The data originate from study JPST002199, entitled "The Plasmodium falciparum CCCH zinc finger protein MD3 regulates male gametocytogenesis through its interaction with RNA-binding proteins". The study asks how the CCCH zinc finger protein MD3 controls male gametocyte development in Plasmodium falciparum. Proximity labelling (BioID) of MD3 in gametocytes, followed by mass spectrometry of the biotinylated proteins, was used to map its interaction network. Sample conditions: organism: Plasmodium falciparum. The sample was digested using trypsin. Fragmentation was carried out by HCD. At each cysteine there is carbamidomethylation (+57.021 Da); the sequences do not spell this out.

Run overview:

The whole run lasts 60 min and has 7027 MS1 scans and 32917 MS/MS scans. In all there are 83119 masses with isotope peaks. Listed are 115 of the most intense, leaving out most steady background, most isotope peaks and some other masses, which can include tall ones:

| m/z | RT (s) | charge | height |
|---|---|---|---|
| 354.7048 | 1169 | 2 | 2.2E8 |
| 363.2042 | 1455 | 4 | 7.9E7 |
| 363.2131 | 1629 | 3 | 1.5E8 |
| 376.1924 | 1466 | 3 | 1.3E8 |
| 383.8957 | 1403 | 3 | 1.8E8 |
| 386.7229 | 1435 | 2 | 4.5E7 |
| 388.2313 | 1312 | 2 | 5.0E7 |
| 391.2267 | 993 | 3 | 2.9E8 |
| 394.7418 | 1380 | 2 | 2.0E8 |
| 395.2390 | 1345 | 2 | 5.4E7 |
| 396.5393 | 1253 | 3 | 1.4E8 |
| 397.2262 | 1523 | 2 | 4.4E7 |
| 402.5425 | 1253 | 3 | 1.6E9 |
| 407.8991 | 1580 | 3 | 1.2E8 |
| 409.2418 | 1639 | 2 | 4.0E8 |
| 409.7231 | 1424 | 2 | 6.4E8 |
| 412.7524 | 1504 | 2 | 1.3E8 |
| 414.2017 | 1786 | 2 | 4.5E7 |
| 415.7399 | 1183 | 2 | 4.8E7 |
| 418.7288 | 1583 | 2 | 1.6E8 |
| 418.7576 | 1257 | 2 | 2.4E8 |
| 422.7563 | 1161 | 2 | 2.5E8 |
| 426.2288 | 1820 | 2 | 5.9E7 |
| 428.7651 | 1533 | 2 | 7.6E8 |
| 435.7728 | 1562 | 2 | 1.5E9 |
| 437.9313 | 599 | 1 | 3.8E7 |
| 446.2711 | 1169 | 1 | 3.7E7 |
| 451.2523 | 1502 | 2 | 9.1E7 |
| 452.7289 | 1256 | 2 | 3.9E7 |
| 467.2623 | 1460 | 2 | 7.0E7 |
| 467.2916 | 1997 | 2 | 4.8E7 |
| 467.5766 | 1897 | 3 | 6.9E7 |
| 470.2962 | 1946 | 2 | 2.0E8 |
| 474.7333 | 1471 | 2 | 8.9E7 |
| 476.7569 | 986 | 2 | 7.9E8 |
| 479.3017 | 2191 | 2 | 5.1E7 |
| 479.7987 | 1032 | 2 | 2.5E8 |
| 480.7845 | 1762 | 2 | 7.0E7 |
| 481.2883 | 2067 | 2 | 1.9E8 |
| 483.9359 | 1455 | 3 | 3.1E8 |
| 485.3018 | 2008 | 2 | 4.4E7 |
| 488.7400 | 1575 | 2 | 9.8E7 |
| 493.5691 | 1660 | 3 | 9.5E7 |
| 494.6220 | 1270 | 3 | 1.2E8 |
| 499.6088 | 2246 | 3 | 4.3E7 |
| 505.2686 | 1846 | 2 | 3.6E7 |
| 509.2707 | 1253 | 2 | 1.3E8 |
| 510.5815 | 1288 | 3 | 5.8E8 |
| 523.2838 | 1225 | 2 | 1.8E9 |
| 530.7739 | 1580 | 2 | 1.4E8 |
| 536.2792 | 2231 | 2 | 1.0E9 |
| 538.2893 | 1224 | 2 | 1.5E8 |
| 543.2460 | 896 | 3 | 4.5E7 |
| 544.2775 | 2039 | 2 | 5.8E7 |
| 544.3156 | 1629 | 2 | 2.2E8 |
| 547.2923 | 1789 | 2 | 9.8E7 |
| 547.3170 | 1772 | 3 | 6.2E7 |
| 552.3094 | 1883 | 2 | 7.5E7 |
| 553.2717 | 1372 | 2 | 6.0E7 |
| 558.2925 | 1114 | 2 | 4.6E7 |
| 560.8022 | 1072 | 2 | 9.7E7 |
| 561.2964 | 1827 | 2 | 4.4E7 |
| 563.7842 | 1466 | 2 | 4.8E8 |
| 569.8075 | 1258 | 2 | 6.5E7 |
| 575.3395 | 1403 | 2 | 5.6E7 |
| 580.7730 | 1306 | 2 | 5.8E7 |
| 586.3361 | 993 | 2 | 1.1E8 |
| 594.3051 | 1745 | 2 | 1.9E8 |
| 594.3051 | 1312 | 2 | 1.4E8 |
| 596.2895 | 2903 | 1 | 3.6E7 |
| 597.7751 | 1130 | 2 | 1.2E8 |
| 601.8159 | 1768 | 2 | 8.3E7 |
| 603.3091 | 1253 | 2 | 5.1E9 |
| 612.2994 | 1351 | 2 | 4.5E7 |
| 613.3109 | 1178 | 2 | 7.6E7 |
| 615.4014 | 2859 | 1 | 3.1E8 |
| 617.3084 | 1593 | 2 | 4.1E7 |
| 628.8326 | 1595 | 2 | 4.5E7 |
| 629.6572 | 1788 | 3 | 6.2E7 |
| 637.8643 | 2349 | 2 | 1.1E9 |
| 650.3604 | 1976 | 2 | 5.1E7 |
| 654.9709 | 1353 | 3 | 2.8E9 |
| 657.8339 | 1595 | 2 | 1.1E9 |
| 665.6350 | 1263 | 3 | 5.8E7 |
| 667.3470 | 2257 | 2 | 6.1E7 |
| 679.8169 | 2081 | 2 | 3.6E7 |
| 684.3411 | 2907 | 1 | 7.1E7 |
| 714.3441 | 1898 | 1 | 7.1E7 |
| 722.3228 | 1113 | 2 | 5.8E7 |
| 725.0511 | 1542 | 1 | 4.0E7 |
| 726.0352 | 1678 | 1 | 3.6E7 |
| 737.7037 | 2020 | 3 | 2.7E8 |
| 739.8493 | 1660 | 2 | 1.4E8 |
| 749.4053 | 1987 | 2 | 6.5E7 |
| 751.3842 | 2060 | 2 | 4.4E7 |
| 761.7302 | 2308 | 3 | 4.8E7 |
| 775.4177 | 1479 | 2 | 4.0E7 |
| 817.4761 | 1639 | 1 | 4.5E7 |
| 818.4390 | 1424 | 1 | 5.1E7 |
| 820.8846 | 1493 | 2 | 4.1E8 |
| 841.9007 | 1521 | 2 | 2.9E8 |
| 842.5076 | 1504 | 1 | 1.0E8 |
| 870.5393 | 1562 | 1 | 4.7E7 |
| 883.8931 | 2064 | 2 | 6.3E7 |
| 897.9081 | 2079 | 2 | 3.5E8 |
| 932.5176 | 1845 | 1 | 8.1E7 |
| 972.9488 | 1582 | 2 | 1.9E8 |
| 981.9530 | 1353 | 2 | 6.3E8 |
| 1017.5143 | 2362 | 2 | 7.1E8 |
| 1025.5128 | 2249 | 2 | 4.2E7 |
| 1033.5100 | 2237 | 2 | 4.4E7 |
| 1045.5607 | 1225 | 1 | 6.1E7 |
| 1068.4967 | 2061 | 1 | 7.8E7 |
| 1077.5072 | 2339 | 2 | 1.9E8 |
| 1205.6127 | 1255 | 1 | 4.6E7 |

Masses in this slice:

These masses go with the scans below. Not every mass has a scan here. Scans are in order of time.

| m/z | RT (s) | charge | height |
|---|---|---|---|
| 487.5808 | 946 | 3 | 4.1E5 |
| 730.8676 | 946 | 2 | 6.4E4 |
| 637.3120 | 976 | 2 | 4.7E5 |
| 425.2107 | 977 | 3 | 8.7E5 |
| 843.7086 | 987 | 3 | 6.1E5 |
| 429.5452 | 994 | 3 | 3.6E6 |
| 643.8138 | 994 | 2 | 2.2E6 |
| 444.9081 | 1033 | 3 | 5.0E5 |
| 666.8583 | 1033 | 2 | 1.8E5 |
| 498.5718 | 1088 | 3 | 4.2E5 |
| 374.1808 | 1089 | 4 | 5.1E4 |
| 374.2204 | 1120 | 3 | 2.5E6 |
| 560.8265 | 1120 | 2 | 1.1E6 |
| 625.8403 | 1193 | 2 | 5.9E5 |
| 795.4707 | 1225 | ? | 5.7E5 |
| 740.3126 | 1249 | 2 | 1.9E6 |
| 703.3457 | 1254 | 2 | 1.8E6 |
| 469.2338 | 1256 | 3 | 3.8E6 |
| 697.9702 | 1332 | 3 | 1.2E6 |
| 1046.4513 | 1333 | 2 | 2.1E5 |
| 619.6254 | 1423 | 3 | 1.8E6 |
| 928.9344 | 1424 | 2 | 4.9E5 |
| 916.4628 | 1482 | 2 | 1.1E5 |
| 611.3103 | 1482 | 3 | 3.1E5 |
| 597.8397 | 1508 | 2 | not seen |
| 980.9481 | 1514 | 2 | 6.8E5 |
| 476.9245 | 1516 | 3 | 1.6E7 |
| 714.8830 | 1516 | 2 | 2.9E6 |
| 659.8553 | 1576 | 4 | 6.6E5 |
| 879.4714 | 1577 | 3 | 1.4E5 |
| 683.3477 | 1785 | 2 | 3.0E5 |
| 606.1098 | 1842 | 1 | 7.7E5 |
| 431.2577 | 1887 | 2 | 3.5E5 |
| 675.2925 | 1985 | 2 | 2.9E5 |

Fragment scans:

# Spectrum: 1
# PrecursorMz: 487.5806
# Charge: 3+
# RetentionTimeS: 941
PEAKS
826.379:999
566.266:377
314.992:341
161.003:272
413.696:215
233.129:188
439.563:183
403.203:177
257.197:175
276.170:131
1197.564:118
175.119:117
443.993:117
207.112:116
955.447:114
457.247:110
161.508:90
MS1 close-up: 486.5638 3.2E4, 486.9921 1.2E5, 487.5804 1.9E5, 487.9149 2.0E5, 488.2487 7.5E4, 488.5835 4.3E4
Rank 1: SGSFKKPYYNNR (90%)
What each peak is: y1 = 175.119, int KK = 257.197, int FK = 276.170, y3 = 403.203, y6++ = 413.696, y10+++ = 439.563, y4 = 566.266, y6 = 826.379

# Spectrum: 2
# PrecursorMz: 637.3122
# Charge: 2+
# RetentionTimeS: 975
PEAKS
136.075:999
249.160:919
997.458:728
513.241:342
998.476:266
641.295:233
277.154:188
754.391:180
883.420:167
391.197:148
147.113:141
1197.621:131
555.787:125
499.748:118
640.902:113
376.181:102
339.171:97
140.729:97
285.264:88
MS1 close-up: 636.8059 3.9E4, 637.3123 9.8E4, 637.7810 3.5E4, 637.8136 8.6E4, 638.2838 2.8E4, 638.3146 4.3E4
Rank 1: YINEIQHNDK (99%)
What each peak is: Y immonium = 136.075, y1 = 147.113, a2 = 249.160, b2 = 277.154, y3 = 376.181, b3 = 391.197, y4 = 513.241, y9++ = 555.787, y5 = 641.295, y6 = 754.391, y7 = 883.420, y8 = 997.458

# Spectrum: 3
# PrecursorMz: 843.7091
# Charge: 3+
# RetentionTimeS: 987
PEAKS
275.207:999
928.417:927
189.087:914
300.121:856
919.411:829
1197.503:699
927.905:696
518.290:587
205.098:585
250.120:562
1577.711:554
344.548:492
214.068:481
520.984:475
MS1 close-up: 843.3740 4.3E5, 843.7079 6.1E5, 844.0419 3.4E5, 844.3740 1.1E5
Rank 1: TSEENINYNSNNSNENSVQDKK at M+1 (60%); alternatively something unlisted (40%)
What each peak is: b2 = 189.087, y2 = 275.207, b3-H2O = 300.121, y4 = 518.290, y16++ = 927.905, y14 = 1577.711

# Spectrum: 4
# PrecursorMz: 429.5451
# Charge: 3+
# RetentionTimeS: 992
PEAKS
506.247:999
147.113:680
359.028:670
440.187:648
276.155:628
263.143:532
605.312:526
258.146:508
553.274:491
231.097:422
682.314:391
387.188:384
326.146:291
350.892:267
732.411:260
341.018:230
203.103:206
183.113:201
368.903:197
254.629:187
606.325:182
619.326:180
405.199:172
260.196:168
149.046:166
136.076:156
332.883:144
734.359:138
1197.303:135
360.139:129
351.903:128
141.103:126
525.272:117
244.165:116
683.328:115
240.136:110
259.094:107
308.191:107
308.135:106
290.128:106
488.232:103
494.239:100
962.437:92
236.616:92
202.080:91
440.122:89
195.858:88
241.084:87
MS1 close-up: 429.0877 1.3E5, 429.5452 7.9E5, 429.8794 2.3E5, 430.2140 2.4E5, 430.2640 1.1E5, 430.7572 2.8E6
Rank 1: STHNLEVTEEK (99%)
What each peak is: y1 = 147.113, y3++ = 203.103, int TE = 231.097, int EE-H2O = 241.084, y2-H2O = 258.146, int EE = 259.094, y2 = 276.155, b3-H2O = 308.135, b3 = 326.146, int TEE = 360.139, y3-H2O = 387.188, y3 = 405.199, b4 = 440.187, y4-H2O = 488.232, int HNLE = 494.239, y4 = 506.247, b5 = 553.274, y5 = 605.312, b6 = 682.314, y6 = 734.359

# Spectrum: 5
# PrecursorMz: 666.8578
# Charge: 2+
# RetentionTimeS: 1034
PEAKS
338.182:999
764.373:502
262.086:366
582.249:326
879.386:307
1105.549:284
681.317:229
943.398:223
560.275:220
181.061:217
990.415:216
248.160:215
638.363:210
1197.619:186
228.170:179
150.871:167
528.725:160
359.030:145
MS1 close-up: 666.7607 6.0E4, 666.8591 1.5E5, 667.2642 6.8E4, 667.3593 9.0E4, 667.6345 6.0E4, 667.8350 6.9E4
Rank 1: VKNNISSDINTK (90%)
What each peak is: b2 = 228.170, y2 = 248.160, b6-H2O = 638.363, y7 = 764.373, y10 = 1105.549

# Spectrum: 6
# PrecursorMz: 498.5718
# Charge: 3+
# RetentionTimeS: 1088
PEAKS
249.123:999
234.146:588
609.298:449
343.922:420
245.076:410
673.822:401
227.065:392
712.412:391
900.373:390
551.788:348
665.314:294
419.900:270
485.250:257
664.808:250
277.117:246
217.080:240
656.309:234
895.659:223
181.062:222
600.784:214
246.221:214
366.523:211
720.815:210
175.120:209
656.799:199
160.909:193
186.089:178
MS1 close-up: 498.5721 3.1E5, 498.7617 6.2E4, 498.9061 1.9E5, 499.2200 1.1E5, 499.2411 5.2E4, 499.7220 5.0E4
Rank 1: FEDENFKVNHSK (99%)
What each peak is: y2 = 234.146, int ED = 245.076, a2 = 249.123, b2 = 277.117, y4 = 485.250, y9++ = 551.788, y10-NH3++ = 600.784, y10++ = 609.298, y11-NH3++ = 665.314, y11++ = 673.822, y6 = 712.412

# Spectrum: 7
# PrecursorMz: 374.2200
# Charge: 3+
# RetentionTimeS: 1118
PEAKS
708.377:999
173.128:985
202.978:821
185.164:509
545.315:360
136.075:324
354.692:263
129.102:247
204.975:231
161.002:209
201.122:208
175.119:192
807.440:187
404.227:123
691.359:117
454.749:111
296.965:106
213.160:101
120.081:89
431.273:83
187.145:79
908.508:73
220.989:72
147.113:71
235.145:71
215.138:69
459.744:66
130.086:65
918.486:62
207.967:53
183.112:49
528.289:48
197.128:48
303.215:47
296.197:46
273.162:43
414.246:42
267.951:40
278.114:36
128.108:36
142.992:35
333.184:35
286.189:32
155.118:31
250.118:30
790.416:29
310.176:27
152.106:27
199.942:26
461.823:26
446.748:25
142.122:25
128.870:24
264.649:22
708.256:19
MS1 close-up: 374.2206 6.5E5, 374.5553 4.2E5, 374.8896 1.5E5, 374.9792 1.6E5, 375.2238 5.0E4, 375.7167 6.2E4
Rank 1: VLTVYNQKR (99%)
What each peak is: Y immonium = 136.075, int TV-CO = 173.128, y1 = 175.119, int TV-H2O = 183.112, a2 = 185.164, int LT-CO = 187.145, int LT-H2O = 197.128, int TV = 201.122, b2 = 213.160, int LT = 215.138, int YN-CO = 250.118, y4-NH3++ = 264.649, y4++ = 273.162, int YN = 278.114, y2-NH3 = 286.189, b3-H2O = 296.197, y2 = 303.215, y5++ = 354.692, y6++ = 404.227, y3-NH3 = 414.246, y3 = 431.273, y7++ = 454.749, y4-NH3 = 528.289, y4 = 545.315, y5-NH3 = 691.359, y5 = 708.377, y6-NH3 = 790.416, y6 = 807.440

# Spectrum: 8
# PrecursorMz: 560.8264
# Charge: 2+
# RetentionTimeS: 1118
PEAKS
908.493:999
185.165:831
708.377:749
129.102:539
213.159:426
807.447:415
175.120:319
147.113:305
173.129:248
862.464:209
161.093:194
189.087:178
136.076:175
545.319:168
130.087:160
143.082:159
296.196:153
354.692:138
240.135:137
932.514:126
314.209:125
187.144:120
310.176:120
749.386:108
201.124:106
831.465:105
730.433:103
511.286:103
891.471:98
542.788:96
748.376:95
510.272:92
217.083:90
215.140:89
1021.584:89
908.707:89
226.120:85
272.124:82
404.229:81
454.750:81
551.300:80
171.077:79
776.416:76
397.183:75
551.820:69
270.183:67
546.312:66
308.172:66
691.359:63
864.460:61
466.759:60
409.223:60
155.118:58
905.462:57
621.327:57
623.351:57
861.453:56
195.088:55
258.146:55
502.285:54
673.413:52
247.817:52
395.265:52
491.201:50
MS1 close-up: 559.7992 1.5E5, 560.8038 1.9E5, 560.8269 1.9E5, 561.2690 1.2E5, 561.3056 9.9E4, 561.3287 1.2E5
Same neutral mass as scan 7, in a different charge state and at about the same time. Shared peaks include that scan's b2, y1, y4, y5, y5++, y6, y6++ and y7++.
Rank 1: VLTVYNQKR (99%)
What each peak is: Y immonium = 136.076, int TV-CO = 173.129, y1 = 175.120, a2 = 185.165, int LT-CO = 187.144, int TV = 201.124, b2 = 213.159, int LT = 215.140, b3-H2O = 296.196, b3 = 314.209, y5++ = 354.692, b4-H2O = 395.265, y6++ = 404.229, y7++ = 454.750, y8-H2O++ = 502.285, y8++ = 511.286, y4 = 545.319, p-H2O++ = 551.820, y5-NH3 = 691.359, y5 = 708.377, y6 = 807.447, y7-NH3 = 891.471, y7 = 908.493, y8 = 1021.584

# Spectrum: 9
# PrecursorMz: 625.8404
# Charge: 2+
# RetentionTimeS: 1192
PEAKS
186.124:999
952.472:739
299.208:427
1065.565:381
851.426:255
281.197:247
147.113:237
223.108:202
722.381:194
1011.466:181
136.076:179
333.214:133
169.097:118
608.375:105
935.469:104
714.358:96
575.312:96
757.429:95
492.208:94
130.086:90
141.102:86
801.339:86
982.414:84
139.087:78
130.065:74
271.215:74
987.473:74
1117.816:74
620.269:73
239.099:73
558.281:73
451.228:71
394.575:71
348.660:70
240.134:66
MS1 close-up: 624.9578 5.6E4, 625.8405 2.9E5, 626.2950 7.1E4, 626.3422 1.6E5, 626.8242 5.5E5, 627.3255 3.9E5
Rank 1: GKITEFNQSVK (99%)
What each peak is: y1-NH3 = 130.086, y1 = 147.113, b2-NH3 = 169.097, b2 = 186.124, a3 = 271.215, b3-H2O = 281.197, b3 = 299.208, y3 = 333.214, b8-NH3++ = 451.228, int TEFN = 492.208, y5 = 575.312, y6 = 722.381, y7 = 851.426, y8 = 952.472, y9 = 1065.565

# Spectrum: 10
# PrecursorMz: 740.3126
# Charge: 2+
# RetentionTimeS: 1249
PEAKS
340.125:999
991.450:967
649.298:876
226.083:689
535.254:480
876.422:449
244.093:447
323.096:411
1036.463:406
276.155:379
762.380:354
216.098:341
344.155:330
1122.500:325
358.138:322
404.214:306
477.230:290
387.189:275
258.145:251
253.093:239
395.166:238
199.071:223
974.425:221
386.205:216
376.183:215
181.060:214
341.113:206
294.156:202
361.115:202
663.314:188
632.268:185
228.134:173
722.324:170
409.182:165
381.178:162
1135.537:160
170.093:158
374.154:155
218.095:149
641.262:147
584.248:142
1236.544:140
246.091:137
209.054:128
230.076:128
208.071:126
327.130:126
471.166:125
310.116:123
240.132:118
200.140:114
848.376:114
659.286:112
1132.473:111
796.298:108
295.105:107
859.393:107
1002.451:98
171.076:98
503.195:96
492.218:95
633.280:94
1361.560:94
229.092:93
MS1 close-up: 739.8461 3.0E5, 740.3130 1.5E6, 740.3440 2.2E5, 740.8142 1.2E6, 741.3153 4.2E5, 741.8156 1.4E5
Rank 1: ENNMDNINMQEK (99%)
What each peak is: int NI-CO = 200.140, a2 = 216.098, int NM-CO = 218.095, b2-H2O = 226.083, int NI = 228.134, int NN = 229.092, int DN = 230.076, b2 = 244.093, int NM = 246.091, y2-H2O = 258.145, y2 = 276.155, b3-H2O = 340.125, b3-NH3 = 341.113, b3 = 358.138, int NMD = 361.115, y3-H2O = 386.205, y3-NH3 = 387.189, y3 = 404.214, b4-H2O = 471.166, int NMQE = 503.195, y4 = 535.254, y5-NH3 = 632.268, y5 = 649.298, y6 = 762.380, y7-NH3 = 859.393, y7 = 876.422, y8-NH3 = 974.425, y8 = 991.450, y9 = 1122.500, y10 = 1236.544

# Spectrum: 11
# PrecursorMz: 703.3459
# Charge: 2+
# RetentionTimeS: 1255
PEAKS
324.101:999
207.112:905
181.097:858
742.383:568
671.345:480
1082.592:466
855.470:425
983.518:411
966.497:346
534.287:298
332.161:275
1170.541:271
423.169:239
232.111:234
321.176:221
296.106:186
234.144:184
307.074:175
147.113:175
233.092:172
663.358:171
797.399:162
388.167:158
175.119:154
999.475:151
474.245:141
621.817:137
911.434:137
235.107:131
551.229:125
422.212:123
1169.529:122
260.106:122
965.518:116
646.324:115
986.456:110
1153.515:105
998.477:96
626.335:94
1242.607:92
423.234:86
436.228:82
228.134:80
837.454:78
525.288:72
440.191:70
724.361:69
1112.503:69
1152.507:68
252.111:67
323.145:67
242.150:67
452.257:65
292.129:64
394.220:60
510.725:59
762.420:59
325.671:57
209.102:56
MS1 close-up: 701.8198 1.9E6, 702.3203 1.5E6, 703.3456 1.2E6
Rank 1: YCVQIAHNVSSK (99%)
What each peak is: y1 = 147.113, int AH = 209.102, int VQ = 228.134, int CV-CO = 232.111, y2 = 234.144, int QI = 242.150, int CV = 260.106, a2 = 296.106, y3 = 321.176, int AHN = 323.145, b2 = 324.101, int CVQ = 388.167, int AHNV = 422.212, b3 = 423.169, int IAHN = 436.228, y5 = 534.287, b4 = 551.229, y11++ = 621.817, y6 = 671.345, y7 = 742.383, y8-H2O = 837.454, y8 = 855.470, y9-H2O = 965.518, y9-NH3 = 966.497, y9 = 983.518, b8 = 986.456, y10 = 1082.592

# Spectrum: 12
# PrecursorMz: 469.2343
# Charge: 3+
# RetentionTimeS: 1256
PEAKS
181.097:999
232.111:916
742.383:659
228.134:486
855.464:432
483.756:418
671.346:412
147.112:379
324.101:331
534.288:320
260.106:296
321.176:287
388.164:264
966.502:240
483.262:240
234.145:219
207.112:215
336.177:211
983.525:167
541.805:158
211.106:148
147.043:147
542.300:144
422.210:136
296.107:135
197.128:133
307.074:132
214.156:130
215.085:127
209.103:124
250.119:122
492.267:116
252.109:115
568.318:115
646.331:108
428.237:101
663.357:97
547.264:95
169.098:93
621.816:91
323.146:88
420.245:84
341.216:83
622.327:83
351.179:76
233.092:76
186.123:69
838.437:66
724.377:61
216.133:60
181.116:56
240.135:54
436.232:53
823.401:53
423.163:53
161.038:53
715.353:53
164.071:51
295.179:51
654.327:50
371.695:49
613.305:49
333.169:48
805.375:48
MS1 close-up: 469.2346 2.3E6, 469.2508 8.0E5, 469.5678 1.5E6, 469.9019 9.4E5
The same neutral mass as scan 11, at another charge and at about the same time. The peaks in common include that scan's y2, y3, y5, y6, y7, y8, y9 and y11++.
Rank 1: YCVQIAHNVSSK (99%)
What each peak is: y1 = 147.112, int AH = 209.103, y2-H2O = 216.133, int VQ = 228.134, int CV-CO = 232.111, y2 = 234.145, int HN = 252.109, int CV = 260.106, a2 = 296.107, y3 = 321.176, int AHN = 323.146, b2 = 324.101, y6++ = 336.177, int VQI = 341.216, int HNV = 351.179, y7++ = 371.695, int CVQ = 388.164, y4 = 420.245, y8++ = 428.237, int IAHN = 436.232, y9-H2O++ = 483.262, y9-NH3++ = 483.756, y9++ = 492.267, y5 = 534.288, y10++ = 541.805, y11-NH3++ = 613.305, y11++ = 621.816, y6 = 671.346, y7-H2O = 724.377, y7 = 742.383, y8-NH3 = 838.437, y8 = 855.464, y9-NH3 = 966.502, y9 = 983.525

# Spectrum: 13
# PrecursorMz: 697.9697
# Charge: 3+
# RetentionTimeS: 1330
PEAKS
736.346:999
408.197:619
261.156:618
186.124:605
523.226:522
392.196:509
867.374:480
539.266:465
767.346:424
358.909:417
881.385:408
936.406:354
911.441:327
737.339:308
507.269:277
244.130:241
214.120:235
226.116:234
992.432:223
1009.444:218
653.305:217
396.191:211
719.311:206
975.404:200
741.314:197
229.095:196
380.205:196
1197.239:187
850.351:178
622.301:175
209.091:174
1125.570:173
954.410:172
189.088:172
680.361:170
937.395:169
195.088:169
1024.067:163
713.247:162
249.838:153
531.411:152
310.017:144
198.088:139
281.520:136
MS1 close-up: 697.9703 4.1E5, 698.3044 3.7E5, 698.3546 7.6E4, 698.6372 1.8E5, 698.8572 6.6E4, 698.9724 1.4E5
Rank 1: NVGHVNDMSEQNNNFMNK (99%)
What each peak is: a2 = 186.124, int GH = 195.088, b2 = 214.120, int NN = 229.095, y2-NH3 = 244.130, y2 = 261.156, a4 = 380.205, y3 = 392.196, b4 = 408.197, b5 = 507.269, y4 = 539.266, y5 = 653.305, b7-NH3 = 719.311, b7 = 736.346, y6 = 767.346, b8-NH3 = 850.351, b8 = 867.374, y7 = 881.385, b9-H2O = 936.406, b9-NH3 = 937.395, b9 = 954.410, y8-NH3 = 992.432, y8 = 1009.444

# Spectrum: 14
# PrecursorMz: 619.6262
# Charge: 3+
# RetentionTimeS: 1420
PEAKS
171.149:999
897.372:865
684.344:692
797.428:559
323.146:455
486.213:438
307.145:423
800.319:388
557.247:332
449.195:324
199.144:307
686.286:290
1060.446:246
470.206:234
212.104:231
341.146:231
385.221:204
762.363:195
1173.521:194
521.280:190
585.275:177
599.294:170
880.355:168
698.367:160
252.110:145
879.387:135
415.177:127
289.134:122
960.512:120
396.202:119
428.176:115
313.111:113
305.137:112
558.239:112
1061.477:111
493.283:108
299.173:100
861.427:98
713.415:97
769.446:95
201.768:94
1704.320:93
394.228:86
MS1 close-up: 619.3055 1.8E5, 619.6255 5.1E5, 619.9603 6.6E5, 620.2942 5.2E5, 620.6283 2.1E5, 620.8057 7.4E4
Rank 1: VVANHYIYPNESYCK (99%)
What each peak is: a2 = 171.149, b2 = 199.144, int PN = 212.104, int NH = 252.110, y2-H2O = 289.134, y2 = 307.145, int ANH = 323.146, int PNE = 341.146, int PNES = 428.176, y7++ = 449.195, y3 = 470.206, b5 = 521.280, y4 = 557.247, b6 = 684.344, y5 = 686.286, b7 = 797.428, y6 = 800.319, y14++ = 879.387, y7-NH3 = 880.355, y7 = 897.372, b8 = 960.512, y8 = 1060.446, y9 = 1173.521

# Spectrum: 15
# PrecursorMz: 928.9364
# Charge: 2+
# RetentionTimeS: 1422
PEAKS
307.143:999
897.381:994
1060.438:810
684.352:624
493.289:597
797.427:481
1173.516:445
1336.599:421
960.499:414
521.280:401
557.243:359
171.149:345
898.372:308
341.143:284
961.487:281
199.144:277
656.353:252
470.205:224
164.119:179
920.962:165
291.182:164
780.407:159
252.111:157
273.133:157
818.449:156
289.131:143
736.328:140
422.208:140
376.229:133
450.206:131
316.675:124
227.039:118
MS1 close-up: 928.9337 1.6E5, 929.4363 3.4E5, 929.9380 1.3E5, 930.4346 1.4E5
The same neutral mass as scan 14, at another charge and at about the same time. The peaks in common include that scan's b7, b8, y2, y3, y4, y7, y8 and y9.
Rank 1: VVANHYIYPNESYCK (99%)
What each peak is: a2 = 171.149, b2 = 199.144, int NH = 252.111, y2-H2O = 289.131, y2 = 307.143, int PNE = 341.143, y3 = 470.205, a5 = 493.289, b5 = 521.280, y4 = 557.243, a6 = 656.353, b6 = 684.352, b7-NH3 = 780.407, b7 = 797.427, y7 = 897.381, b8 = 960.499, y8 = 1060.438, y9 = 1173.516, y10 = 1336.599

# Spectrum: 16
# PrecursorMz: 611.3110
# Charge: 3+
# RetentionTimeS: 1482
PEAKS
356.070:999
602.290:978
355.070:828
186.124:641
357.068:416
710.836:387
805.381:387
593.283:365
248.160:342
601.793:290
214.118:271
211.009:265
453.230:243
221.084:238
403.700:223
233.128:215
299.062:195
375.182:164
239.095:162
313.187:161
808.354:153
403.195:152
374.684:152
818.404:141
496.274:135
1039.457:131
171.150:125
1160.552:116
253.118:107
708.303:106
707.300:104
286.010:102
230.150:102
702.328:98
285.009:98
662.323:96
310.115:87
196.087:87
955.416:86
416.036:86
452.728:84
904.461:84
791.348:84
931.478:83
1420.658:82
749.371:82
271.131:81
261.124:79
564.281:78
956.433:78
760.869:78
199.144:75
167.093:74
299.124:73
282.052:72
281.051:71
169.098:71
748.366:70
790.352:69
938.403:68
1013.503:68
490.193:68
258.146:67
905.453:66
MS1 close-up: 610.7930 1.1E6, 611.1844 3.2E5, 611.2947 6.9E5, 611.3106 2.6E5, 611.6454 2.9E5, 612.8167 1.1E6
Rank 1: NVVVPYNDIGNKNEEK (90%)
What each peak is: a2 = 186.124, b2 = 214.118, y2-H2O = 258.146, b3 = 313.187, y11++ = 662.323, y12-NH3++ = 702.328, y12++ = 710.836, y7 = 818.404, y8 = 931.478, y10 = 1160.552, y12 = 1420.658

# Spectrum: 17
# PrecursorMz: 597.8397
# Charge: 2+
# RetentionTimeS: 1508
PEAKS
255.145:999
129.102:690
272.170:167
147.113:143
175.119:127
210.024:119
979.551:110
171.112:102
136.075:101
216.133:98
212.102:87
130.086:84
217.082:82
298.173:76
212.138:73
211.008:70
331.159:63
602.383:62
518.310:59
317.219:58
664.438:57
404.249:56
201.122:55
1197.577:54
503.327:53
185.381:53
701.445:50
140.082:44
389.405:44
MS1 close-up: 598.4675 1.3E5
Rank 1: SKDYVVVSGLK (99%)
What each peak is: y1-H2O = 129.102, y1-NH3 = 130.086, Y immonium = 136.075, y1 = 147.113, b2 = 216.133, y3 = 317.219, b3 = 331.159, y4 = 404.249, y5 = 503.327, y6 = 602.383, y7 = 701.445, y9 = 979.551

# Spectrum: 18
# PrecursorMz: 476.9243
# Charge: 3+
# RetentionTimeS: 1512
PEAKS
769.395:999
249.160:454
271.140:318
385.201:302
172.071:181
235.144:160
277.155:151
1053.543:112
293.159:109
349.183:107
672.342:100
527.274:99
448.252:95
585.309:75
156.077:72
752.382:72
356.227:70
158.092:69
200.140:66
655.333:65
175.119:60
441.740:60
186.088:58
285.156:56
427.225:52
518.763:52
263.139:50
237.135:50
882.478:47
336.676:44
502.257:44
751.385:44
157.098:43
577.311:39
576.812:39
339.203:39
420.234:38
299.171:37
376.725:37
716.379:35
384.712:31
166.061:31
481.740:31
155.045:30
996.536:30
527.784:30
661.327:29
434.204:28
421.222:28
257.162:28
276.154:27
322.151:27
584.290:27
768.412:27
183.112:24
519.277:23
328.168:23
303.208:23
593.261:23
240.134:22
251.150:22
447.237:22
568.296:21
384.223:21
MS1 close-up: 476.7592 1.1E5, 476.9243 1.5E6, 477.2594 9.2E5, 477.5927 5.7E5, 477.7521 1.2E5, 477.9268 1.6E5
Rank 1: IYVGNLPSHVSSR (99%)
What each peak is: int VG = 157.098, y1-NH3 = 158.092, int GN = 172.071, y1 = 175.119, int YV-CO = 235.144, int HV = 237.135, a2 = 249.160, int YV = 263.139, int VGN = 271.140, b2 = 277.155, int GNL = 285.156, y5++ = 293.159, int PSH = 322.151, y6++ = 336.676, y3 = 349.183, int VGNL = 384.223, y7++ = 385.201, int PSHV = 421.222, int YVGN = 434.204, y8++ = 441.740, y4 = 448.252, y10-NH3++ = 518.763, y10++ = 527.274, y11-NH3++ = 568.296, y11++ = 576.812, y11++ isotope = 577.311, y5 = 585.309, y6 = 672.342, y7-H2O = 751.385, y7 = 769.395, y8 = 882.478, y10 = 1053.543

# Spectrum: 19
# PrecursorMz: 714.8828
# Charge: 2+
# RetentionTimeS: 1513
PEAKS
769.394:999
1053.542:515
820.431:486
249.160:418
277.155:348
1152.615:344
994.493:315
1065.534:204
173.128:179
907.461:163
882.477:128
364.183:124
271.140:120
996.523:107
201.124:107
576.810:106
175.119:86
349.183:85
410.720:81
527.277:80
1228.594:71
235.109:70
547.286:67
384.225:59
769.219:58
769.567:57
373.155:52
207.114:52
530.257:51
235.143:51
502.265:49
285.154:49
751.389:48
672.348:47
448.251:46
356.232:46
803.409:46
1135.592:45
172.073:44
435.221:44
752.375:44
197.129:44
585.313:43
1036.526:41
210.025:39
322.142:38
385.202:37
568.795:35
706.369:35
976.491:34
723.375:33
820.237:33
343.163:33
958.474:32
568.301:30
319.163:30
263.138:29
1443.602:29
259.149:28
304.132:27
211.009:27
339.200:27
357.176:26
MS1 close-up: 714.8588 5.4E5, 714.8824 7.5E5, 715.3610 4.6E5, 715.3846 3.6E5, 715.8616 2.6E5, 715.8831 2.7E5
The same neutral mass as scan 18, in a different charge state and at about the same time. Shared peaks include that scan's y5, y6, y7, y7++, y8, y10, y10++ and y11++.
Rank 1: IYVGNLPSHVSSR (99%)
What each peak is: int GN = 172.073, y1 = 175.119, int YV-CO = 235.143, a2 = 249.160, b2-H2O = 259.149, int YV = 263.138, int VGN = 271.140, b2 = 277.155, int GNL = 285.154, y3 = 349.183, int VGNL = 384.225, y7++ = 385.202, y4 = 448.251, y10++ = 527.277, b5-NH3 = 530.257, b5 = 547.286, y11-NH3++ = 568.301, y11++ = 576.810, y5 = 585.313, y6 = 672.348, p-NH3++ = 706.369, y7-H2O = 751.389, y7-NH3 = 752.375, y7 = 769.394, y8 = 882.477, y9 = 996.523, y10-NH3 = 1036.526, y10 = 1053.542, y11-NH3 = 1135.592, y11 = 1152.615

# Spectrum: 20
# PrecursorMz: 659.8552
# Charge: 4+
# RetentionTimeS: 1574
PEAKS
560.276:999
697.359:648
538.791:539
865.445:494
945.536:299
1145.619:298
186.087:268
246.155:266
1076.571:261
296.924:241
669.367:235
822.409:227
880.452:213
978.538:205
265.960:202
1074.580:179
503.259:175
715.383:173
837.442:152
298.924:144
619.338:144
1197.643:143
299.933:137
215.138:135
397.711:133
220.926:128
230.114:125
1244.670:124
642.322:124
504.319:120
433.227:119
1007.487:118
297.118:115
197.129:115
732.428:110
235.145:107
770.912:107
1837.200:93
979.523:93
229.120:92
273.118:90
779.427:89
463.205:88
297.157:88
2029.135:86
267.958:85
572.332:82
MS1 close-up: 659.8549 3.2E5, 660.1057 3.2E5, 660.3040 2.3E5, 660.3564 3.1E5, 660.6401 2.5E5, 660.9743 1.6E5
Rank 1: SPRPTSAPAITQGQVAEGGVLDASAKK (99%)
What each peak is: int ASA = 230.114, b8++ = 397.711, b9++ = 433.227, y5 = 504.319, y6 = 619.338, a7 = 669.367, b7 = 697.359, y15++ = 715.383, y7 = 732.428, y16-NH3++ = 770.912, y16++ = 779.427, b17-H2O++ = 837.442, b9 = 865.445, y10 = 945.536, b10 = 978.538, y11 = 1074.580, y12 = 1145.619, y13 = 1244.670

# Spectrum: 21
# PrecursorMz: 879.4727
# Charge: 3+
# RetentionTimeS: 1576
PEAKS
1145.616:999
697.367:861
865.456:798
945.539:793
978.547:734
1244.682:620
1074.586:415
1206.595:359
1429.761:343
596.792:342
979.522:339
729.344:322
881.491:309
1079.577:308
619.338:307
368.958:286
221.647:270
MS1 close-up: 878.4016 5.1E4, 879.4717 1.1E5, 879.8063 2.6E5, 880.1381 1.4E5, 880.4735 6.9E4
Same neutral mass as scan 20, at another charge and at about the same time. Recurring here: scan 20's b7, b9, b10, y6, y10, y11, y12 and y13.
Rank 1: SPRPTSAPAITQGQVAEGGVLDASAKK (90%)
What each peak is: y6 = 619.338, b7 = 697.367, b9 = 865.456, y10 = 945.539, b10 = 978.547, y11 = 1074.586, b11 = 1079.577, y12 = 1145.616, y13 = 1244.682, y15 = 1429.761

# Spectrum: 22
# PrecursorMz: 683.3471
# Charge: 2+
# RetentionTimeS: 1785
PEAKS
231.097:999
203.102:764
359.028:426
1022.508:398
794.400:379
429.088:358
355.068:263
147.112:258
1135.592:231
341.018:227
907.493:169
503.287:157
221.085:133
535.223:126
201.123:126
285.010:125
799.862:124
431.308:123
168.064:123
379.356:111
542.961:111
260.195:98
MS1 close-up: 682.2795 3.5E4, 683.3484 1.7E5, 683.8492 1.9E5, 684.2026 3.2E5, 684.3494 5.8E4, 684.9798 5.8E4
Rank 1: TELDIYQNEIK (99%)
What each peak is: y1 = 147.112, a2 = 203.102, b2 = 231.097, y2 = 260.195, y4 = 503.287, y6 = 794.400, y7 = 907.493, y8 = 1022.508, y9 = 1135.592

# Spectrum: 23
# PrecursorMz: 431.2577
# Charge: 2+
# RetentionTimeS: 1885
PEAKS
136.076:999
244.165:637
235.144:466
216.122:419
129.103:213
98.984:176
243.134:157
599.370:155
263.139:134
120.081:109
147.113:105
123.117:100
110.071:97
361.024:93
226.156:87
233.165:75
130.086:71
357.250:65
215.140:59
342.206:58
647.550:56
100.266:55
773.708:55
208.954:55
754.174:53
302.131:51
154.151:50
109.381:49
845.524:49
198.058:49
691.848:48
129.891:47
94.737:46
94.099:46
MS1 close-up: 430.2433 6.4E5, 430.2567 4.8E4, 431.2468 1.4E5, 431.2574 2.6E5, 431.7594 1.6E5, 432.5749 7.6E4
Rank 1: YVIEIPK (90%)
What each peak is: y1-H2O = 129.103, y1-NH3 = 130.086, Y immonium = 136.076, y1 = 147.113, int IE-CO = 215.140, y2-H2O = 226.156, a2 = 235.144, int IE = 243.134, y2 = 244.165, b2 = 263.139, y3 = 357.250, y5 = 599.370

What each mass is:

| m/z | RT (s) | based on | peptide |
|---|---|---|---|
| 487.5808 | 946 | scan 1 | SGSFKKPYYNNR |
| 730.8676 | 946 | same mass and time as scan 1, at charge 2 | SGSFKKPYYNNR |
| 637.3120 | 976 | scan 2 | YINEIQHNDK |
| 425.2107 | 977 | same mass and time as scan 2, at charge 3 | YINEIQHNDK |
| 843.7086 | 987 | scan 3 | TSEENINYNSNNSNENSVQDKK at M+1 (uncertain) |
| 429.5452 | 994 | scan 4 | STHNLEVTEEK |
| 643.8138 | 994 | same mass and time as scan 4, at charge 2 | STHNLEVTEEK |
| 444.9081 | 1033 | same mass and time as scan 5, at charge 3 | VKNNISSDINTK |
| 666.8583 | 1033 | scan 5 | VKNNISSDINTK |
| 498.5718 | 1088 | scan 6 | FEDENFKVNHSK |
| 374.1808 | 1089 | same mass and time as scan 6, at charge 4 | FEDENFKVNHSK |
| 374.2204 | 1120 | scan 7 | VLTVYNQKR |
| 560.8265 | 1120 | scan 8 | VLTVYNQKR |
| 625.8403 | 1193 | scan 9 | GKITEFNQSVK |
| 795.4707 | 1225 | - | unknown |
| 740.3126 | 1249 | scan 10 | ENNMDNINMQEK |
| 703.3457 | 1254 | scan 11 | YCVQIAHNVSSK |
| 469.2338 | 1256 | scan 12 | YCVQIAHNVSSK |
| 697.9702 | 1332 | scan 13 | NVGHVNDMSEQNNNFMNK |
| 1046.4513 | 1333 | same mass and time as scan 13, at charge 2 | NVGHVNDMSEQNNNFMNK |
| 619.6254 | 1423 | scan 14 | VVANHYIYPNESYCK |
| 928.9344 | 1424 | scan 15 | VVANHYIYPNESYCK |
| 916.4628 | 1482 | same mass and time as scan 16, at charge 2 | NVVVPYNDIGNKNEEK |
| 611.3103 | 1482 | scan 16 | NVVVPYNDIGNKNEEK |
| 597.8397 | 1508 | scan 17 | SKDYVVVSGLK |
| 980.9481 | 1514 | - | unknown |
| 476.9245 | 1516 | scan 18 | IYVGNLPSHVSSR |
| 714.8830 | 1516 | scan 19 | IYVGNLPSHVSSR |
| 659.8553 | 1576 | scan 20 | SPRPTSAPAITQGQVAEGGVLDASAKK |
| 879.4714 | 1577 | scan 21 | SPRPTSAPAITQGQVAEGGVLDASAKK |
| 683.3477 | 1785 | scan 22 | TELDIYQNEIK |
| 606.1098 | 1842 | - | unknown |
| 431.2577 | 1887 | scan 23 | YVIEIPK |
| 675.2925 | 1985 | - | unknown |